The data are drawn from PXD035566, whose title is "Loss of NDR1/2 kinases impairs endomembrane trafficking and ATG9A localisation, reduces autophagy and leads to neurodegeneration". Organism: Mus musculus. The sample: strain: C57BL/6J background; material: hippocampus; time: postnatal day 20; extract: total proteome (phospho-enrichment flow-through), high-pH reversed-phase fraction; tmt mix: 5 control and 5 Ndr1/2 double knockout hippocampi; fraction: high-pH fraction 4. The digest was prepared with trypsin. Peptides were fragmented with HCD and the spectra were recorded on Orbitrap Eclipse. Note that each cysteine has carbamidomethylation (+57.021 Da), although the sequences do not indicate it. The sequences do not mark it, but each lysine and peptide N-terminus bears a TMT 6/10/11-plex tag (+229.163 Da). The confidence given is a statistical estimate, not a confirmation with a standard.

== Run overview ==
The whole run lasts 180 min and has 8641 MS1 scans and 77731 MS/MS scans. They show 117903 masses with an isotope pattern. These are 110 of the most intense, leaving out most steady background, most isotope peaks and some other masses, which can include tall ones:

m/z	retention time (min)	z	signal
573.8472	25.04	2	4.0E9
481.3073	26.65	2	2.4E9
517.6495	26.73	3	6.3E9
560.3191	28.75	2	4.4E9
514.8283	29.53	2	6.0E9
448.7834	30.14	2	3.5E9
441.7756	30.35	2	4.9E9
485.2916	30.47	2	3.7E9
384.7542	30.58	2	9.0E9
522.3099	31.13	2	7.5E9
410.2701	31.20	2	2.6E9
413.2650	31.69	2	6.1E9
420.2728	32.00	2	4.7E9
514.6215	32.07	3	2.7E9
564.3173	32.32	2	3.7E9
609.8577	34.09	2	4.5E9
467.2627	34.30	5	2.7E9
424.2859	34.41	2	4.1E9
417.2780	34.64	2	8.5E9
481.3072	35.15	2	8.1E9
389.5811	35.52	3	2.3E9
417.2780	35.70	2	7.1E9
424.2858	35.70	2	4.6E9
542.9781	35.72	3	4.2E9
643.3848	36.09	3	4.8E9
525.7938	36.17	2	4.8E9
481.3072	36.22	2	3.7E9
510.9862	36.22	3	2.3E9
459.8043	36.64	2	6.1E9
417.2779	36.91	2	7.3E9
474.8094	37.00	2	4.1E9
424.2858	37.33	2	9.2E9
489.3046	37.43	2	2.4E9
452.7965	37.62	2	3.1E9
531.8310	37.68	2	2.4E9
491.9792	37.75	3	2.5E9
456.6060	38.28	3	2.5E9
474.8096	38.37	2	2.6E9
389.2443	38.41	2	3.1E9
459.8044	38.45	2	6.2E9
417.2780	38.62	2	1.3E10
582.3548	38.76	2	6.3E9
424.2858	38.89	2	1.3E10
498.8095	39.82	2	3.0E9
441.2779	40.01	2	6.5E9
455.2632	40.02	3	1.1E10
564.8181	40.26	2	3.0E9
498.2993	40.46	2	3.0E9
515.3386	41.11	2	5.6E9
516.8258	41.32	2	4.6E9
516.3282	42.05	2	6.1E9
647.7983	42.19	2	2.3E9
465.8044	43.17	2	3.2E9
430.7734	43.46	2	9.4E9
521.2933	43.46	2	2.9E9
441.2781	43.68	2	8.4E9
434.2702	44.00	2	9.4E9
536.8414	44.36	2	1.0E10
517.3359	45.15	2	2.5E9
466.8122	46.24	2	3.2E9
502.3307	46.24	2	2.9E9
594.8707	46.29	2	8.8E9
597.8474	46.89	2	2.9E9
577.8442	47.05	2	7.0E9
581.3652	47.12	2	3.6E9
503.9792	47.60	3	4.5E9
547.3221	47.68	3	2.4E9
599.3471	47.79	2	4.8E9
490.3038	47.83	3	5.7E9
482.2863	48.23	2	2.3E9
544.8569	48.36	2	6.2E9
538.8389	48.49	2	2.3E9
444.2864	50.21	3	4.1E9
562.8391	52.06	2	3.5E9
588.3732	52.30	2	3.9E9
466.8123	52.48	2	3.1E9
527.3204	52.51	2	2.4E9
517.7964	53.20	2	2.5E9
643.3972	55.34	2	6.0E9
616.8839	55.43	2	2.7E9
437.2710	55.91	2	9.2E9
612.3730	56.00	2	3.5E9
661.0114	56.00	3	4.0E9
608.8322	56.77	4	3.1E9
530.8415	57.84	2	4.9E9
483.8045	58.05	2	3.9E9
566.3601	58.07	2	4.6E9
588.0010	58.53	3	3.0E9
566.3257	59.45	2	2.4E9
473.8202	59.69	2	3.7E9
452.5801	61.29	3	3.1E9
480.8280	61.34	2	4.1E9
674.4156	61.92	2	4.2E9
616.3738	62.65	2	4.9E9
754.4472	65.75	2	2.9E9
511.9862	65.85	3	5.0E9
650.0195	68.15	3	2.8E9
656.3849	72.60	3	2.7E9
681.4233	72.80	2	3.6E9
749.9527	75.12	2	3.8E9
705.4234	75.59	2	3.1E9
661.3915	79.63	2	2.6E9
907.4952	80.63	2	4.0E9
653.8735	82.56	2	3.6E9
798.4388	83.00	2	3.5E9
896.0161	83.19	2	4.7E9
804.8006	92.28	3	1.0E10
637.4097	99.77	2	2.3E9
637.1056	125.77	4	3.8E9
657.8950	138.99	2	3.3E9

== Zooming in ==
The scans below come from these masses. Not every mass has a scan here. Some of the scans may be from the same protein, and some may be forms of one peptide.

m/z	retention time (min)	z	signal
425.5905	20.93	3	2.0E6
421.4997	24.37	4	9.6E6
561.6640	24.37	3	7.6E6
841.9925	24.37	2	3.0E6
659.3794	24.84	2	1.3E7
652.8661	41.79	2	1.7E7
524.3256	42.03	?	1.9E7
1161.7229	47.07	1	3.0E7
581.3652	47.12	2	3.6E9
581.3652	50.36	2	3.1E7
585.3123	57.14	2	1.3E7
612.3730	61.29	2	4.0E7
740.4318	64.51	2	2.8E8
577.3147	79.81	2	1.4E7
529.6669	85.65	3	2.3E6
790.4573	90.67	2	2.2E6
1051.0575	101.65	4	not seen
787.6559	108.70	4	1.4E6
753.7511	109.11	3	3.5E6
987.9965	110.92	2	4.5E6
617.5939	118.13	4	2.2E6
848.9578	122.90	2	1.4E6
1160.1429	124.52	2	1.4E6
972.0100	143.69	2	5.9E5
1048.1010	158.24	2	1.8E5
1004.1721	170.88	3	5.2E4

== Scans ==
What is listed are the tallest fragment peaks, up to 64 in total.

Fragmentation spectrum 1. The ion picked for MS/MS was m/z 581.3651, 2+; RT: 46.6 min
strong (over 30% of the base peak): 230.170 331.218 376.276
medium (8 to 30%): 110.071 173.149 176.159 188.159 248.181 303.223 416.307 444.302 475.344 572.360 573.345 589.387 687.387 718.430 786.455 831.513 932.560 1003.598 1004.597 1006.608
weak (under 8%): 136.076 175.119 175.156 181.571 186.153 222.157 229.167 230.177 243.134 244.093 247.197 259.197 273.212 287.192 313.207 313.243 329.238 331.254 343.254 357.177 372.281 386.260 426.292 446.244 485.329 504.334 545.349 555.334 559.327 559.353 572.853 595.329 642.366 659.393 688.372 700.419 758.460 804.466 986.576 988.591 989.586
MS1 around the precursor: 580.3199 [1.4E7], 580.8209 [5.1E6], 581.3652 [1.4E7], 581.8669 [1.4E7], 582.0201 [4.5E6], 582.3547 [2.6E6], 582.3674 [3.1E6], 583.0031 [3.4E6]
Possible sequences: {"TLAGDVK": "probable"}
From: AKT-interacting protein (Aktip, Q64362)
What each peak is:
230.170: whole tag
244.093: int. AGD
303.223: a1
331.218: b1
357.177: int. LAGD
376.276: y1
416.307: a2
426.292: b2-H2O
444.302: b2
475.344: y2
572.360: b4
572.853: prec-NH3++
573.345: y3-NH3
659.393: a5
687.387: b5
700.419: y5-H2O
718.430: y5
758.460: a6
786.455: b6
831.513: y6

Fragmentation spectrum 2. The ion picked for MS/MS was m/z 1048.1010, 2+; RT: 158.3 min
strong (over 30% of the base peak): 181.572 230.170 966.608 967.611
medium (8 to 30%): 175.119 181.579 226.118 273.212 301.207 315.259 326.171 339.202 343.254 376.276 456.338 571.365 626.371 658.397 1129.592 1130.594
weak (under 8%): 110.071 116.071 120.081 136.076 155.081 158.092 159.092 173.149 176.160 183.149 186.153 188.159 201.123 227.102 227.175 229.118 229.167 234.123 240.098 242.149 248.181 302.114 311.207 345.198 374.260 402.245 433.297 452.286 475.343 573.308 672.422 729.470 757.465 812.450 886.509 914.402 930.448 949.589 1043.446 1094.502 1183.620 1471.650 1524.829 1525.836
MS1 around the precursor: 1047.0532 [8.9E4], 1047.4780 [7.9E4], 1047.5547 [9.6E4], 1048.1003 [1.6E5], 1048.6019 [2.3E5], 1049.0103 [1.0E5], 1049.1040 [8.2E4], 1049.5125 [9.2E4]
Possible sequences: {"LLDSVEQDPGALLLGAVR": "secure"}
From: Vacuolar fusion protein MON1 homolog B (Mon1b, Q8BMQ8)
What each peak is:
158.092: y1-NH3
175.119: y1
226.118: int. PGA
230.170: whole tag
242.149: int. GAL
315.259: a1
339.202: int. PGAL
343.254: b1
402.245: y4
452.286: int. PGALL
456.338: b2
571.365: b3
658.397: b4
729.470: a5
757.465: b5
886.509: b6
949.589: y10-NH3
966.608: y10
967.611: y10 iso1
1129.592: b8
1130.594: b8 iso1
1524.829: y15
Apparently also in the isolation window: APIDWIEEYTTGMADR, charge 2, m/z 1049.01; its peaks: b4 626.371, b5 812.450, y8 914.402, y9 1043.446, b8 1183.620, y12 1471.650

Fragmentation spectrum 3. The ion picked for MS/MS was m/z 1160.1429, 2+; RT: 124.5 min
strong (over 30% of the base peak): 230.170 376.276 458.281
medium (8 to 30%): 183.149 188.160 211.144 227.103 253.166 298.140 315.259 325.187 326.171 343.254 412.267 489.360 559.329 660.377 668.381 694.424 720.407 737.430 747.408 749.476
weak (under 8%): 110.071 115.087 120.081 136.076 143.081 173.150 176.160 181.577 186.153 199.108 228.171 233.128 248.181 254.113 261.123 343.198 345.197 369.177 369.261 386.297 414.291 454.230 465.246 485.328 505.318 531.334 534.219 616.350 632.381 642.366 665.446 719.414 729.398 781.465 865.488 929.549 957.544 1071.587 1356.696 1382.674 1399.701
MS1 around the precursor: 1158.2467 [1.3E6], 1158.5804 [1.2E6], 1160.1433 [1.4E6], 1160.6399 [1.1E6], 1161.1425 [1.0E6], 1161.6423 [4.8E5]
Possible sequences: {"IDTTSPLNPEAAVLYEK": "secure"}
From: AKT-interacting protein (Aktip, Q64362)
What each peak is:
136.076: Y immonium
230.170: whole tag
298.140: int. PEA
315.259: a1
325.187: int. PLN
343.254: b1
369.177: int. PEAA
376.276: y1
454.230: int. LNPE
458.281: b2
505.318: y2
531.334: a3
559.329: b3
632.381: a4
642.366: b4-H2O
660.377: b4
668.381: y3
719.414: a5
729.398: b5-H2O
747.408: b5
781.465: y4
929.549: a7
957.544: b7
1071.587: b8

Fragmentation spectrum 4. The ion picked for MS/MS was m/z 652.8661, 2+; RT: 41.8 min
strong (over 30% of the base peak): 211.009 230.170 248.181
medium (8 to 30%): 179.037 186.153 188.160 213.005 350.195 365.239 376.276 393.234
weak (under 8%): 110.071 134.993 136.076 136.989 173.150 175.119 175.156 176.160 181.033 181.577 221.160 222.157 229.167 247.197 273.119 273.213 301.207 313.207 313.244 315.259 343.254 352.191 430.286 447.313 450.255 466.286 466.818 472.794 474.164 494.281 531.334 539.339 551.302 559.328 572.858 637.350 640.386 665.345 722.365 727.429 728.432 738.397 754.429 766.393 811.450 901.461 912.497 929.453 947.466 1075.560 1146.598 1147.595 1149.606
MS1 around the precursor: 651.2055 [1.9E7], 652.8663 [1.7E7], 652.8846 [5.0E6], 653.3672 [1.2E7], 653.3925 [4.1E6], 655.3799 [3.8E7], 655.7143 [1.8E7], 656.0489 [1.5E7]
Possible sequences: {"YTGNTYK": "secure"}
From: Fibronectin (Fn1, P11276)
What each peak is:
136.076: Y immonium
230.170: whole tag
273.119: int. TGN
365.239: a1
376.276: y1
393.234: b1
466.286: a2
494.281: b2
539.339: y2
551.302: b3
637.350: a4
640.386: y3
665.345: b4
738.397: a5
754.429: y4
766.393: b5
811.450: y5
901.461: a6
912.497: y6
929.453: b6

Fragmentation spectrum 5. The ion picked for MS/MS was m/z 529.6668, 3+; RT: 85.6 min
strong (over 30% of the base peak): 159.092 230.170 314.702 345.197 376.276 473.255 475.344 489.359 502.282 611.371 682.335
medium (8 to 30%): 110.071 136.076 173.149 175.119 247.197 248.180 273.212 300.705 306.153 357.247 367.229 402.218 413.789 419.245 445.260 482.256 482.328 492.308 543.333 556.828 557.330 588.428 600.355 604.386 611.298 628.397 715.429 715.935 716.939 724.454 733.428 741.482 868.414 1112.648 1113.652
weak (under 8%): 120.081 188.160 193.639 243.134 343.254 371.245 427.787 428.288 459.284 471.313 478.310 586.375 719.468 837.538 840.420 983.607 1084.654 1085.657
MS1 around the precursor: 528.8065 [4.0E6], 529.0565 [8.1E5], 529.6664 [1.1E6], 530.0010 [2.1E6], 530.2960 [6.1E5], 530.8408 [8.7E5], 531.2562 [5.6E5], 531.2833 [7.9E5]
Possible sequences: {"RIELLEEVK": "secure"}
From: RNA helicase aquarius (Aqr, Q8CFQ3)
What each peak is:
193.639: b1++
230.170: whole tag
314.702: b3++
371.245: b4++
376.276: y1
427.787: b5++
428.288: b5++ iso1
475.344: y2
482.328: b2-NH3
492.308: b6++
556.828: b7++
557.330: b7++ iso1
586.375: y3-H2O
604.386: y3
611.371: b3-NH3
628.397: b3
724.454: b4-NH3
733.428: y4
741.482: b4
837.538: b5-NH3
983.607: b6
1084.654: a7
1085.657: a7 iso1
1112.648: b7
Apparently also in the isolation window: HDEAWMVLK, charge 3, m/z 529.63; its peaks: b2 482.256, y2 489.359, y3 588.428, b3 611.298, b4 682.335, y4 719.468, b5 868.414

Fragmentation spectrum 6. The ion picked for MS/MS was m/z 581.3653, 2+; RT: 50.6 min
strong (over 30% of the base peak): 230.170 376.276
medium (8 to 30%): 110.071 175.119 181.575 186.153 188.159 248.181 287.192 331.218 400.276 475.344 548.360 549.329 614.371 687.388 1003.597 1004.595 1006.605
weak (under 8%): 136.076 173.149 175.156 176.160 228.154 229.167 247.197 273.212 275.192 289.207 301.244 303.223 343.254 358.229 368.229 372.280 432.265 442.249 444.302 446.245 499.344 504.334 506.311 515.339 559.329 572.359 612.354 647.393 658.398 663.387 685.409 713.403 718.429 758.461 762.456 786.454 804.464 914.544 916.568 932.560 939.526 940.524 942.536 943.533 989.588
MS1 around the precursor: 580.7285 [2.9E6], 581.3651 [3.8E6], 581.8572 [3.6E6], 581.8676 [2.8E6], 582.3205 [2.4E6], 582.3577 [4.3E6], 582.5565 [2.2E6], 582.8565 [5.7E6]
The same precursor as scan 1, but 4 min later. Shared peaks include scan 1's b1, b2, b4, b5, b6, y1, y2 and y5.
Possible sequences: {"TLAGDVK": "secure"}
From: AKT-interacting protein (Aktip, Q64362)
What each peak is:
230.170: whole tag
303.223: a1
331.218: b1
376.276: y1
444.302: b2
475.344: y2
515.339: b3
572.359: b4
647.393: y4
687.388: b5
718.429: y5
758.461: a6
786.454: b6

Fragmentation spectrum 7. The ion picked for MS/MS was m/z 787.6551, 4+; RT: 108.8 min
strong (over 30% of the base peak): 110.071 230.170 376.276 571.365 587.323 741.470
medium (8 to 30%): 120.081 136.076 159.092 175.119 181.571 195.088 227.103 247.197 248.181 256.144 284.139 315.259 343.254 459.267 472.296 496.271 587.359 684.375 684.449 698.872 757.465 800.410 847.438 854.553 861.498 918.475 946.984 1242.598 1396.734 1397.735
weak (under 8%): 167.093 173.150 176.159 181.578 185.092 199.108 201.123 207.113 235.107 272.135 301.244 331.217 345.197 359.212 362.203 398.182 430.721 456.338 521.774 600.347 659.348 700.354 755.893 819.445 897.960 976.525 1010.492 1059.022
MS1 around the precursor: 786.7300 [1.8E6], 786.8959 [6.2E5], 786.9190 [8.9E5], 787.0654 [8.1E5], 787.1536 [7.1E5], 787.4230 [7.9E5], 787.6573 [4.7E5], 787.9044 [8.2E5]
Possible sequences: {"IEDPYAISFSPWNPSVHDEAREK at M+2": "secure"}
From: AKT-interacting protein (Aktip, Q64362)
What each peak is:
110.071: H immonium
120.081: F immonium
136.076: Y immonium
159.092: W immonium
230.170: whole tag
315.259: a1
343.254: b1
376.276: y1
398.182: int. PWN
472.296: b2
587.323: b3
684.375: b4
698.872: y10++
755.893: y11++
819.445: a5
847.438: b5
861.498: y5
918.475: b6
976.525: y6
1396.734: y10
1397.735: y10 iso1

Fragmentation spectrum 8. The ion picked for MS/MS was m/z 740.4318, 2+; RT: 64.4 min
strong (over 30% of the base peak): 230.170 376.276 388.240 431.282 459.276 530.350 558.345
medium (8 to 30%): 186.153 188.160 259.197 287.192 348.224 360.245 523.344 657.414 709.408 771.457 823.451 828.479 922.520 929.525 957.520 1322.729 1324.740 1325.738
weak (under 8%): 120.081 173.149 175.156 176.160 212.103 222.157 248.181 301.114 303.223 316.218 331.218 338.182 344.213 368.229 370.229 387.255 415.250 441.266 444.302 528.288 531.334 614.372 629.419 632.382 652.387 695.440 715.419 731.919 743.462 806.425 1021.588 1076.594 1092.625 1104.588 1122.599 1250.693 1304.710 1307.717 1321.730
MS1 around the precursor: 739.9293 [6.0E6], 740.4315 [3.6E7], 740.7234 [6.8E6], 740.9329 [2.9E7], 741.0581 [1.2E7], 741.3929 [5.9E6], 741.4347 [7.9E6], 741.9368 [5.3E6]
Possible sequences: {"GTAVVNGEFK": "secure"}
From: Thioredoxin-dependent peroxide reductase, mitochondrial (Prdx3, P20108)
What each peak is:
120.081: F immonium
230.170: whole tag
259.197: a1
287.192: b1
301.114: int. NGE
360.245: a2
370.229: b2-H2O
376.276: y1
388.240: b2
431.282: a3
441.266: b3-H2O
459.276: b3
523.344: y2
530.350: a4
558.345: b4
629.419: a5
652.387: y3
657.414: b5
709.408: y4
731.919: prec-NH3++
743.462: a6
771.457: b6
806.425: y5-NH3
823.451: y5
828.479: b7
922.520: y6
929.525: a8
957.520: b8
1021.588: y7
1076.594: a9
1092.625: y8
1104.588: b9

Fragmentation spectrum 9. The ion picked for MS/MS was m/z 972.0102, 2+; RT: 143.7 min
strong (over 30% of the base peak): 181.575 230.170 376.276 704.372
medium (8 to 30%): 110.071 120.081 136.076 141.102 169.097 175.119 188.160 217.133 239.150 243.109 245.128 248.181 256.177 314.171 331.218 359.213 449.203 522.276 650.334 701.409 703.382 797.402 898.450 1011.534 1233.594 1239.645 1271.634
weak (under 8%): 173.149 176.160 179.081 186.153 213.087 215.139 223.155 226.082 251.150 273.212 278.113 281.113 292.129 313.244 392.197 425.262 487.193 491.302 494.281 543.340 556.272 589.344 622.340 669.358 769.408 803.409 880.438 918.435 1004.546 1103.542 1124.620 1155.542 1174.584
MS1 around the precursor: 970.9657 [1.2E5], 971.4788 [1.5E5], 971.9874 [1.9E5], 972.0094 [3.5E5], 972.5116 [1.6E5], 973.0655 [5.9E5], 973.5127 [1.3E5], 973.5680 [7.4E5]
Possible sequences: {"EYQFTILDVRPAFD": "secure"}
From: Holocytochrome c-type synthase (Hccs, P53702)
What each peak is:
120.081: F immonium
136.076: Y immonium
230.170: whole tag
281.113: y2
331.218: a1
359.213: b1
449.203: y4
494.281: a2
522.276: b2
622.340: a3
650.334: b3
704.372: y6
769.408: a4
797.402: b4
880.438: b5-H2O
898.450: b5
1011.534: b6
1124.620: b7
1239.645: b8

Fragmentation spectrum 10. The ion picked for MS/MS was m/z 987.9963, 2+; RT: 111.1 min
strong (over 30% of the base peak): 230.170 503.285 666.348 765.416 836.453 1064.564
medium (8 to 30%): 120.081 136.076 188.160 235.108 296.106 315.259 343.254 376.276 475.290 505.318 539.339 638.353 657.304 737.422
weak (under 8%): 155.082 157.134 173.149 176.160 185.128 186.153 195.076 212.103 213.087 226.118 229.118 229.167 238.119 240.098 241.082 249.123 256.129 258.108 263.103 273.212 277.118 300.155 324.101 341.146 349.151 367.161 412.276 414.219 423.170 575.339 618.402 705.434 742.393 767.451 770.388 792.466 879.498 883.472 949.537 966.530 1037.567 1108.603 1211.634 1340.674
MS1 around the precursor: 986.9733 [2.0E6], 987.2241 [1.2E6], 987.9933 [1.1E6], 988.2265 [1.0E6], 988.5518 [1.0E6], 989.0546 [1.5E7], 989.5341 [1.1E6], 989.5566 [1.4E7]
Possible sequences: unassigned

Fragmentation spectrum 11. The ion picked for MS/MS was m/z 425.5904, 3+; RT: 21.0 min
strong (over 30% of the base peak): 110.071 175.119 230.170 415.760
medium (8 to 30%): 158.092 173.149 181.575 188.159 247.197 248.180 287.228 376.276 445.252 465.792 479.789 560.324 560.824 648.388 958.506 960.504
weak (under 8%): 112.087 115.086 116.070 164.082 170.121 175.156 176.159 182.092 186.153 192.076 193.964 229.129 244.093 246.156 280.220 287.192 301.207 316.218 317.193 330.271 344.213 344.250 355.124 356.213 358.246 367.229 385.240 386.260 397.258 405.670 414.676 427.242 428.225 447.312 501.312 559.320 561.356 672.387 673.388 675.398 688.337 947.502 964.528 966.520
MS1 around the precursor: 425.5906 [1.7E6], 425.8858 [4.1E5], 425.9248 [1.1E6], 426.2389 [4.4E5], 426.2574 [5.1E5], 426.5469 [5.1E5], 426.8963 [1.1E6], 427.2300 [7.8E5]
Possible sequences: {"KQDQAAR": "secure"}
From: Calmodulin-binding transcription activator 2 (Camta2, Q80Y50) (or a close relative)
What each peak is:
112.087: R-NH3 immonium
158.092: y1-NH3
175.119: y1
229.129: y2-NH3
230.170: whole tag
246.156: y2
317.193: y3
358.246: b2++
415.760: b3++
427.242: y4-H2O
428.225: y4-NH3
445.252: y4
479.789: b4++
688.337: y6

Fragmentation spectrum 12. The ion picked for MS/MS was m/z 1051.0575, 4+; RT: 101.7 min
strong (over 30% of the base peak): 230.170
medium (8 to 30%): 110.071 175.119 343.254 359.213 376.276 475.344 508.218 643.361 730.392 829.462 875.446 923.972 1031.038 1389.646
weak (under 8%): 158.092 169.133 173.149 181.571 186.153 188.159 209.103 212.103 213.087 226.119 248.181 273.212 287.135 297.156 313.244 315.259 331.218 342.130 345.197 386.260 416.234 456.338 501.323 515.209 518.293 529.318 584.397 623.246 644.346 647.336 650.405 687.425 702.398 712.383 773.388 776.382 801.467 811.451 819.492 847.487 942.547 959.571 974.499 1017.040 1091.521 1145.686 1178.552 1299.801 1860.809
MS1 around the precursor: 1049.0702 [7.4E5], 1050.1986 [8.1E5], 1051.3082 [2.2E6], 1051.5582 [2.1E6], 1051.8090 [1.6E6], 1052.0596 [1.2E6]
Possible sequences: {"EGLNSVIKPTQYKPVPDEEPNSTDVEETLER": "secure"}
From: Tropomodulin-1 (Tmod1, P49813)
What each peak is:
158.092: y1-NH3
175.119: y1
230.170: whole tag
287.135: y2-NH3
331.218: a1
342.130: int. PDE
359.213: b1
416.234: b2
501.323: a3
515.209: int. PNSTD
518.293: y4
529.318: b3
643.361: b4
647.336: y5
650.405: b8++
702.398: a5
712.383: b5-H2O
730.392: b5
776.382: y6
801.467: a6
811.451: b6-H2O
829.462: b6
847.487: int. PTQYK
875.446: y7
942.547: b7
1091.521: y9
1178.552: y10
1299.801: b8
1389.646: y12

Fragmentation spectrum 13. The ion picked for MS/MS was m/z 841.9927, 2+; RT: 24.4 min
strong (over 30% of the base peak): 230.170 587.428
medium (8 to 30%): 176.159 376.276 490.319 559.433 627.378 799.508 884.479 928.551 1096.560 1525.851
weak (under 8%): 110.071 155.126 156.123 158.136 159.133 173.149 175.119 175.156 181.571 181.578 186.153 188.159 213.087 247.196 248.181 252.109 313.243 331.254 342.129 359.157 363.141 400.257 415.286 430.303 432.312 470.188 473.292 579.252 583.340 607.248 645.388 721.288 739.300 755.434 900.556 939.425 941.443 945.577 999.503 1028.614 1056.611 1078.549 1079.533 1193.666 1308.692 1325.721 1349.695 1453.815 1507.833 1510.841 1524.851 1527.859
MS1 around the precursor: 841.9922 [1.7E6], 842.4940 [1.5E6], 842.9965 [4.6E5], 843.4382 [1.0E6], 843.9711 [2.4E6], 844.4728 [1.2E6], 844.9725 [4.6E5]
Possible sequences: {"KPDEQHNK": "secure"}
From: AKT-interacting protein (Aktip, Q64362)
What each peak is:
110.071: H immonium
213.087: int. PD
230.170: whole tag
252.109: int. HN
342.129: int. PDE
376.276: y1
470.188: int. PDEQ
473.292: y2-NH3
490.319: y2
559.433: a1
587.428: b1
607.248: int. PDEQH
627.378: y3
721.288: int. PDEQHN
755.434: y4
799.508: b3
884.479: y5
900.556: a4
928.551: b4
999.503: y6
1028.614: a5
1056.611: b5
1078.549: y7-H2O
1079.533: y7-NH3
1096.560: y7
1193.666: b6

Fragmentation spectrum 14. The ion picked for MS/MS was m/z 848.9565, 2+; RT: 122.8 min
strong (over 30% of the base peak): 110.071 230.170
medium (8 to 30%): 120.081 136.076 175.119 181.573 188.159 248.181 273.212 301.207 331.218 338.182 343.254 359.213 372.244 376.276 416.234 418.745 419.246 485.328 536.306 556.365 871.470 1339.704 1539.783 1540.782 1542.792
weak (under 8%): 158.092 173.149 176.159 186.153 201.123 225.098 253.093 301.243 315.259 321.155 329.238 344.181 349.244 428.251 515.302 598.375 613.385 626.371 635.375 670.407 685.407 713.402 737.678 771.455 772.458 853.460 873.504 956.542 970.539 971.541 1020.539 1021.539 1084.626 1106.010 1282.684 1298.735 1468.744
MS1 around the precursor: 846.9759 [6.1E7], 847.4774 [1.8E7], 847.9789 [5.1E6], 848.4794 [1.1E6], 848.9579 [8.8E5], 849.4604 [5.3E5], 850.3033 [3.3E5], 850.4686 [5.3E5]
Possible sequences: {"EGPLSASVLFEYR": "secure"}
From: Calmodulin-binding transcription activator 2 (Camta2, Q80Y50)
What each peak is:
120.081: F immonium
136.076: Y immonium
158.092: y1-NH3
175.119: y1
230.170: whole tag
321.155: y2-NH3
331.218: a1
338.182: y2
359.213: b1
416.234: b2
598.375: a4
626.371: b4
685.407: a5
713.402: b5
853.460: b7-H2O
871.470: b7
970.539: b8

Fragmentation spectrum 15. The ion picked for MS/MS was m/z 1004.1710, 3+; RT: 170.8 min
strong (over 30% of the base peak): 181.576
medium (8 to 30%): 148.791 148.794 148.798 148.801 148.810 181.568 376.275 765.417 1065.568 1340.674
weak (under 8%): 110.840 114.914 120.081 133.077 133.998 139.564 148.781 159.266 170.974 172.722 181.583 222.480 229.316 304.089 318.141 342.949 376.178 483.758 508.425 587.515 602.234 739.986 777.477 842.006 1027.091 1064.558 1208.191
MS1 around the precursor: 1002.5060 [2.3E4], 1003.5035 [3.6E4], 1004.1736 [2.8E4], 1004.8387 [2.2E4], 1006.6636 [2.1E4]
Possible sequences: no reliable match

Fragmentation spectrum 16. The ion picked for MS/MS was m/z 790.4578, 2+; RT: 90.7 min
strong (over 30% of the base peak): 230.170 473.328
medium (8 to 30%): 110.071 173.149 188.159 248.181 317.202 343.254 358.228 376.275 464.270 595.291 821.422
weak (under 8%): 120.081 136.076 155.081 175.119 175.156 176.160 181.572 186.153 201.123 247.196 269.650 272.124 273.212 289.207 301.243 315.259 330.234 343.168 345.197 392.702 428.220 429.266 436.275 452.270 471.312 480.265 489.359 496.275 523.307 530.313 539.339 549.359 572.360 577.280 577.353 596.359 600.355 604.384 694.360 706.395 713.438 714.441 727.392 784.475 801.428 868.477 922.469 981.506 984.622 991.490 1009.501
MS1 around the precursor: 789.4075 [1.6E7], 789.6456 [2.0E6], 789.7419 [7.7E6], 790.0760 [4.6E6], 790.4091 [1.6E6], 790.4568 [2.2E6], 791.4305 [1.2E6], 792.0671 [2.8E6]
Possible sequences: {"LQELAAEGYK": "secure"}
From: Bifunctional polynucleotide phosphatase/kinase (Pnkp, Q9JLV6)
What each peak is:
136.076: Y immonium
230.170: whole tag
315.259: a1
343.254: b1
376.275: y1
471.312: b2
539.339: y2
572.360: a3
596.359: y3
600.355: b3
713.438: b4
784.475: b5
Apparently also in the isolation window: QATVGDVNTDRPGLLDLK, charge 3, m/z 790.78; its peaks: b2 429.266, y2 489.359, b3 530.313, y3 604.384, b6 801.428, y7 984.622

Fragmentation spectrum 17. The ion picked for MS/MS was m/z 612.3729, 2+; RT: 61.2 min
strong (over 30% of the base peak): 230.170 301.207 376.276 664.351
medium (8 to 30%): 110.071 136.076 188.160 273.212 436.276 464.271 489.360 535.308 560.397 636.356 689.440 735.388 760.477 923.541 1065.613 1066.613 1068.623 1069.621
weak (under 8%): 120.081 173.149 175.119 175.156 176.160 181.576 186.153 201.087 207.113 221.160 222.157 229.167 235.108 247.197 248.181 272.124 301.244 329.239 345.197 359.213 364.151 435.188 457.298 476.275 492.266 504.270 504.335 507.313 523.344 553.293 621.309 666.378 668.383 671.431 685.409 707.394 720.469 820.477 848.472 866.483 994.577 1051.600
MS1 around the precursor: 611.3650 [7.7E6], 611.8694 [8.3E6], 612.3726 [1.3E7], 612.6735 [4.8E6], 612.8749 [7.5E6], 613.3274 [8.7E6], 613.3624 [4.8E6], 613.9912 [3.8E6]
Possible sequences: {"AYAEALK": "secure"}
From: Tropomodulin-1 (Tmod1, P49813)
What each peak is:
136.076: Y immonium
201.087: int. AE
207.113: int. YA-CO
230.170: whole tag
235.108: int. YA
272.124: int. AEA
273.212: a1
301.207: b1
364.151: int. YAE
376.276: y1
435.188: int. YAEA
436.276: a2
464.271: b2
489.360: y2
507.313: a3
535.308: b3
560.397: y3
636.356: a4
664.351: b4
671.431: y4-H2O
689.440: y4
707.394: a5
735.388: b5
760.477: y5
820.477: a6
848.472: b6
923.541: y6

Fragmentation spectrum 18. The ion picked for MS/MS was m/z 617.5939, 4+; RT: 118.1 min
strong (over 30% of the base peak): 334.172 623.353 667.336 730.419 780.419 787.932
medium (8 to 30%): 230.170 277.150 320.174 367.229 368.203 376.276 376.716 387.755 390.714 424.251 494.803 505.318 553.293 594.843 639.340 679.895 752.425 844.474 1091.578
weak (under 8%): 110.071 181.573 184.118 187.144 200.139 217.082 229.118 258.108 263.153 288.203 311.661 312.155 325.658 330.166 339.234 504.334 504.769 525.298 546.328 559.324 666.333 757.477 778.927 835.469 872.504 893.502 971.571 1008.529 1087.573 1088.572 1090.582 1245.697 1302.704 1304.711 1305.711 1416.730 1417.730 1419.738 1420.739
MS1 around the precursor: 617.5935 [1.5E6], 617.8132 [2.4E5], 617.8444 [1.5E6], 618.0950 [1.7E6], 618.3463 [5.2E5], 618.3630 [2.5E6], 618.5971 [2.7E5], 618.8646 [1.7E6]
Possible sequences: {"HGENIIDTLGAEVDRLEK": "secure"}
From: Proton-coupled zinc antiporter SLC30A9, mitochondrial (Slc30a9, Q5IRJ6)
What each peak is:
110.071: H immonium
184.118: b1++
217.082: int. DT
229.118: int. ID
230.170: whole tag
258.108: int. GAE
277.150: b3++
312.155: int. IDT-H2O
325.658: b4-NH3++
330.166: int. IDT
334.172: b4++
339.234: a1
367.229: b1
376.276: y1
387.755: y4++
390.714: b5++
424.251: b2
494.803: y6++
504.769: b7++
505.318: y2
525.298: a3
553.293: b3
559.324: y7++
594.843: y8++
623.353: y9++
639.340: a4
667.336: b4
679.895: y10++
730.419: y11++
752.425: a5
757.477: y4-NH3
778.927: y12-H2O++
780.419: b5
787.932: y12++
835.469: y13-H2O++
844.474: y13++
872.504: y5-NH3
893.502: b6
971.571: y6-NH3
1008.529: b7
1091.578: b8-H2O
1245.697: y9

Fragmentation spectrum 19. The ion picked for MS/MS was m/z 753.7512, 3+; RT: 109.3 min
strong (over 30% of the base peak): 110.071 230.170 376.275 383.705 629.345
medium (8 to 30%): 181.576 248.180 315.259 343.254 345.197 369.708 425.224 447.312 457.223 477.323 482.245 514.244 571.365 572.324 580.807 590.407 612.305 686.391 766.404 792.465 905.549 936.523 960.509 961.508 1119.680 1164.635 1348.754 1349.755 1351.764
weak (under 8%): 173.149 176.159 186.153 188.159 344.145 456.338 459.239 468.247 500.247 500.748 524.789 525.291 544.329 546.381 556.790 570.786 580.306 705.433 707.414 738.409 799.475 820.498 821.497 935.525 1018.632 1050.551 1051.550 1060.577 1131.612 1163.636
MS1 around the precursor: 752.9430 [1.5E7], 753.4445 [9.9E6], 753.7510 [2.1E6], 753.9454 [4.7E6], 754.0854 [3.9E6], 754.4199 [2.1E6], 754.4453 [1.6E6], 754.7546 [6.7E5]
Possible sequences: {"N[Deamidated]GGLGHM[Oxidation]NITLLSDITK": "secure"}
From: Thioredoxin-dependent peroxide reductase, mitochondrial (Prdx3, P20108)
What each peak is:
110.071: H immonium
230.170: whole tag
345.197: b1
376.275: y1
383.705: b6++
457.223: b7++
459.239: b3
477.323: y2
514.244: b8++
544.329: a4
570.786: b9++
572.324: b4
590.407: y3
612.305: b10-H2O++
629.345: b5
705.433: y4
738.409: a6
766.404: b6
792.465: y5
905.549: y6
1018.632: y7
1119.680: y8

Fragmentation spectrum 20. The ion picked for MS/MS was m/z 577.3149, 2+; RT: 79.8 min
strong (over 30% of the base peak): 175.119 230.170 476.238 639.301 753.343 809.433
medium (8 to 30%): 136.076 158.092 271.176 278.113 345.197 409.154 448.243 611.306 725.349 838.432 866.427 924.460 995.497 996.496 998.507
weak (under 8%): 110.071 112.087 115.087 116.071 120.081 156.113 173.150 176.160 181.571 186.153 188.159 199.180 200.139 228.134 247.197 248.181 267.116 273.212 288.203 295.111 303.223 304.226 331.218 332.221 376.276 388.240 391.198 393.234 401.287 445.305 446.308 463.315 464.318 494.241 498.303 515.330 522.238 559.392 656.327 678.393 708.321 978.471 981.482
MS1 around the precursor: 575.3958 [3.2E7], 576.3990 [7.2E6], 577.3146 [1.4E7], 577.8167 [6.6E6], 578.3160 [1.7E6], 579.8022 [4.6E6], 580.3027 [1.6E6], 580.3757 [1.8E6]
Possible sequences: {"DMYNIIR": "secure"}
From: Holocytochrome c-type synthase (Hccs, P53702)
What each peak is:
112.087: R-NH3 immonium
136.076: Y immonium
158.092: y1-NH3
175.119: y1
200.139: int. NI-CO
228.134: int. NI
230.170: whole tag
267.116: int. MY-CO
271.176: y2-NH3
278.113: int. YN
288.203: y2
295.111: int. MY
345.197: b1
391.198: int. YNI
401.287: y3
409.154: int. MYN
448.243: a2
476.238: b2
498.303: y4-NH3
515.330: y4
522.238: int. MYNI
611.306: a3
639.301: b3
678.393: y5
725.349: a4
753.343: b4
809.433: y6
838.432: a5
866.427: b5

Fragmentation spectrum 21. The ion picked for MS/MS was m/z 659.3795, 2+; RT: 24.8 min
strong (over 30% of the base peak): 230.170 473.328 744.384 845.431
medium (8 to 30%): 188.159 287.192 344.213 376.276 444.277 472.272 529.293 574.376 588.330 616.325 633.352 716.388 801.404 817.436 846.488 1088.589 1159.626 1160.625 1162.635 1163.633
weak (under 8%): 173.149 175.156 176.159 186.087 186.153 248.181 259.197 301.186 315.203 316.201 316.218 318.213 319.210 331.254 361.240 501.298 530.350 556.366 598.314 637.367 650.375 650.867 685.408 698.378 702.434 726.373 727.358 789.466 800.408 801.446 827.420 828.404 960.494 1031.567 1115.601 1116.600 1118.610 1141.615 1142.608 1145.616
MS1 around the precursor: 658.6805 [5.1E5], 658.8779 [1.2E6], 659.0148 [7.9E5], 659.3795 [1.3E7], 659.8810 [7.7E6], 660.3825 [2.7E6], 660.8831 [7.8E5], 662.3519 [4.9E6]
Possible sequences: {"GGQGSQTPK": "secure"}
From: Proton-coupled zinc antiporter SLC30A9, mitochondrial (Slc30a9, Q5IRJ6)
What each peak is:
186.087: int. GQ
230.170: whole tag
259.197: a1
287.192: b1
316.218: a2
344.213: b2
376.276: y1
444.277: a3
472.272: b3
473.328: y2
501.298: a4
529.293: b4
556.366: y3-H2O
574.376: y3
588.330: a5
598.314: b5-H2O
616.325: b5
650.375: prec-H2O++
650.867: prec-NH3++
685.408: y4-NH3
702.434: y4
716.388: a6
726.373: b6-H2O
727.358: b6-NH3
744.384: b6
789.466: y5
817.436: a7
827.420: b7-H2O
828.404: b7-NH3
845.431: b7
846.488: y6
1031.567: y8

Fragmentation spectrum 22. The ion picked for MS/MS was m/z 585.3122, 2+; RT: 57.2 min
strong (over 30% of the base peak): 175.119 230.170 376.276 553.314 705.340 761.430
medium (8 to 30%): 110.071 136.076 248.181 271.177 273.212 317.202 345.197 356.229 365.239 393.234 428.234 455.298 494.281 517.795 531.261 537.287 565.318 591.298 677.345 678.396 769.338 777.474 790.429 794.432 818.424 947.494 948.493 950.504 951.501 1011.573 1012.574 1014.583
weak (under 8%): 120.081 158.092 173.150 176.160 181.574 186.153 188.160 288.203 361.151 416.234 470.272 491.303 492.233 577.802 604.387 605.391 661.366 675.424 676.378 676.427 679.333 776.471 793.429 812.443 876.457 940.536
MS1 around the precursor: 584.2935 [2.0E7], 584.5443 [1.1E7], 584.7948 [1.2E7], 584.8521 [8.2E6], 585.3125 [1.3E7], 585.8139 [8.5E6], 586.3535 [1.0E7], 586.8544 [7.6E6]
Compared with scan 20, the neutral mass is about 15.99 Da heavier. Recurring here: scan 20's b1, y1, y2 and y5. Shifted by that mass: that scan's b2 to 492.233, b4 to 769.338.
Possible sequences: {"DM[Oxidation]YNIIR": "probable", "DM[Oxidation]VQYLR": "outside chance"}
Different peptides fit this precursor.
From: Holocytochrome c-type synthase (Hccs, P53702)
What each peak is, taking the likeliest candidate:
136.076: Y immonium
158.092: y1-NH3
175.119: y1
230.170: whole tag
271.177: y2-NH3
288.203: y2
317.202: a1
345.197: b1
428.234: b2-CH4SO
492.233: b2
553.314: prec-CH4SO++
591.298: b3-CH4SO
661.366: y5-NH3
678.396: y5
705.340: b4-CH4SO
761.430: y6-CH4SO
769.338: b4
818.424: b5-CH4SO

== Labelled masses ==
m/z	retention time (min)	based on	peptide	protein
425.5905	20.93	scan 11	KQDQAAR	Camta2 (or a close relative)
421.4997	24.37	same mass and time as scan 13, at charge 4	KPDEQHNK	Aktip
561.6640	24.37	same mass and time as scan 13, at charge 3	KPDEQHNK	Aktip
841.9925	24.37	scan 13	KPDEQHNK	Aktip
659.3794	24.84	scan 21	GGQGSQTPK	Slc30a9
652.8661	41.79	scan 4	YTGNTYK	Fn1
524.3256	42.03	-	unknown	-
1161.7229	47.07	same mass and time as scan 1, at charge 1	TLAGDVK	Aktip
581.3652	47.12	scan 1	TLAGDVK	Aktip
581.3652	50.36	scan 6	TLAGDVK	Aktip
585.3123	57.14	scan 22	DM[Oxidation]YNIIR	Hccs
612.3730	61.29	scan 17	AYAEALK	Tmod1
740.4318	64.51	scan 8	GTAVVNGEFK	Prdx3
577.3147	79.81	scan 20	DMYNIIR	Hccs
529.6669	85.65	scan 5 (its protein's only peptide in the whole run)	RIELLEEVK	Aqr (rests on one peptide)
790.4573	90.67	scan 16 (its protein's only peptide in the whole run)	LQELAAEGYK	Pnkp (rests on one peptide)
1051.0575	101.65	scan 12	EGLNSVIKPTQYKPVPDEEPNSTDVEETLER	Tmod1
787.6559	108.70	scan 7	IEDPYAISFSPWNPSVHDEAREK at M+2	Aktip
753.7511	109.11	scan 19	N[Deamidated]GGLGHM[Oxidation]NITLLSDITK	Prdx3
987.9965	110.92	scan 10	unknown	-
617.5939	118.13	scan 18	HGENIIDTLGAEVDRLEK	Slc30a9
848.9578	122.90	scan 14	EGPLSASVLFEYR	Camta2
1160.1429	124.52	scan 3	IDTTSPLNPEAAVLYEK	Aktip
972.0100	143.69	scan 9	EYQFTILDVRPAFD	Hccs
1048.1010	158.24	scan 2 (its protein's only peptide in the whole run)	LLDSVEQDPGALLLGAVR	Mon1b (rests on one peptide)
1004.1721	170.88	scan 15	unknown	-

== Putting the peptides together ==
- Scans 1, 3, 6, 7 and 13: 4 peptides of AKT-interacting protein (Aktip, Q64362). These scans cover residues 22-28, 188-204, 230-252 and 258-265 of its 292 residues.
- Scans 8 and 19: 2 peptides of Thioredoxin-dependent peroxide reductase, mitochondrial (Prdx3, P20108). These scans cover residues 75-84 and 151-167 of its 257 residues.
- Scans 9, 20 and 22: 2 peptides of Holocytochrome c-type synthase (Hccs, P53702). These scans cover residues 150-156 and 241-254 of its 272 residues.
- Scans 11 and 14: 2 peptides of Calmodulin-binding transcription activator 2 (Camta2, Q80Y50). These scans cover residues 610-622 and 1170-1176 of its 1208 residues. 1 of the peptides could also come from a close relative.
- Scans 12 and 17: 2 peptides of Tropomodulin-1 (Tmod1, P49813). These scans cover residues 159-189 and 215-221 of its 359 residues.
- Scans 18 and 21: 2 peptides of Proton-coupled zinc antiporter SLC30A9, mitochondrial (Slc30a9, Q5IRJ6). These scans cover residues 72-80 and 533-550 of its 567 residues.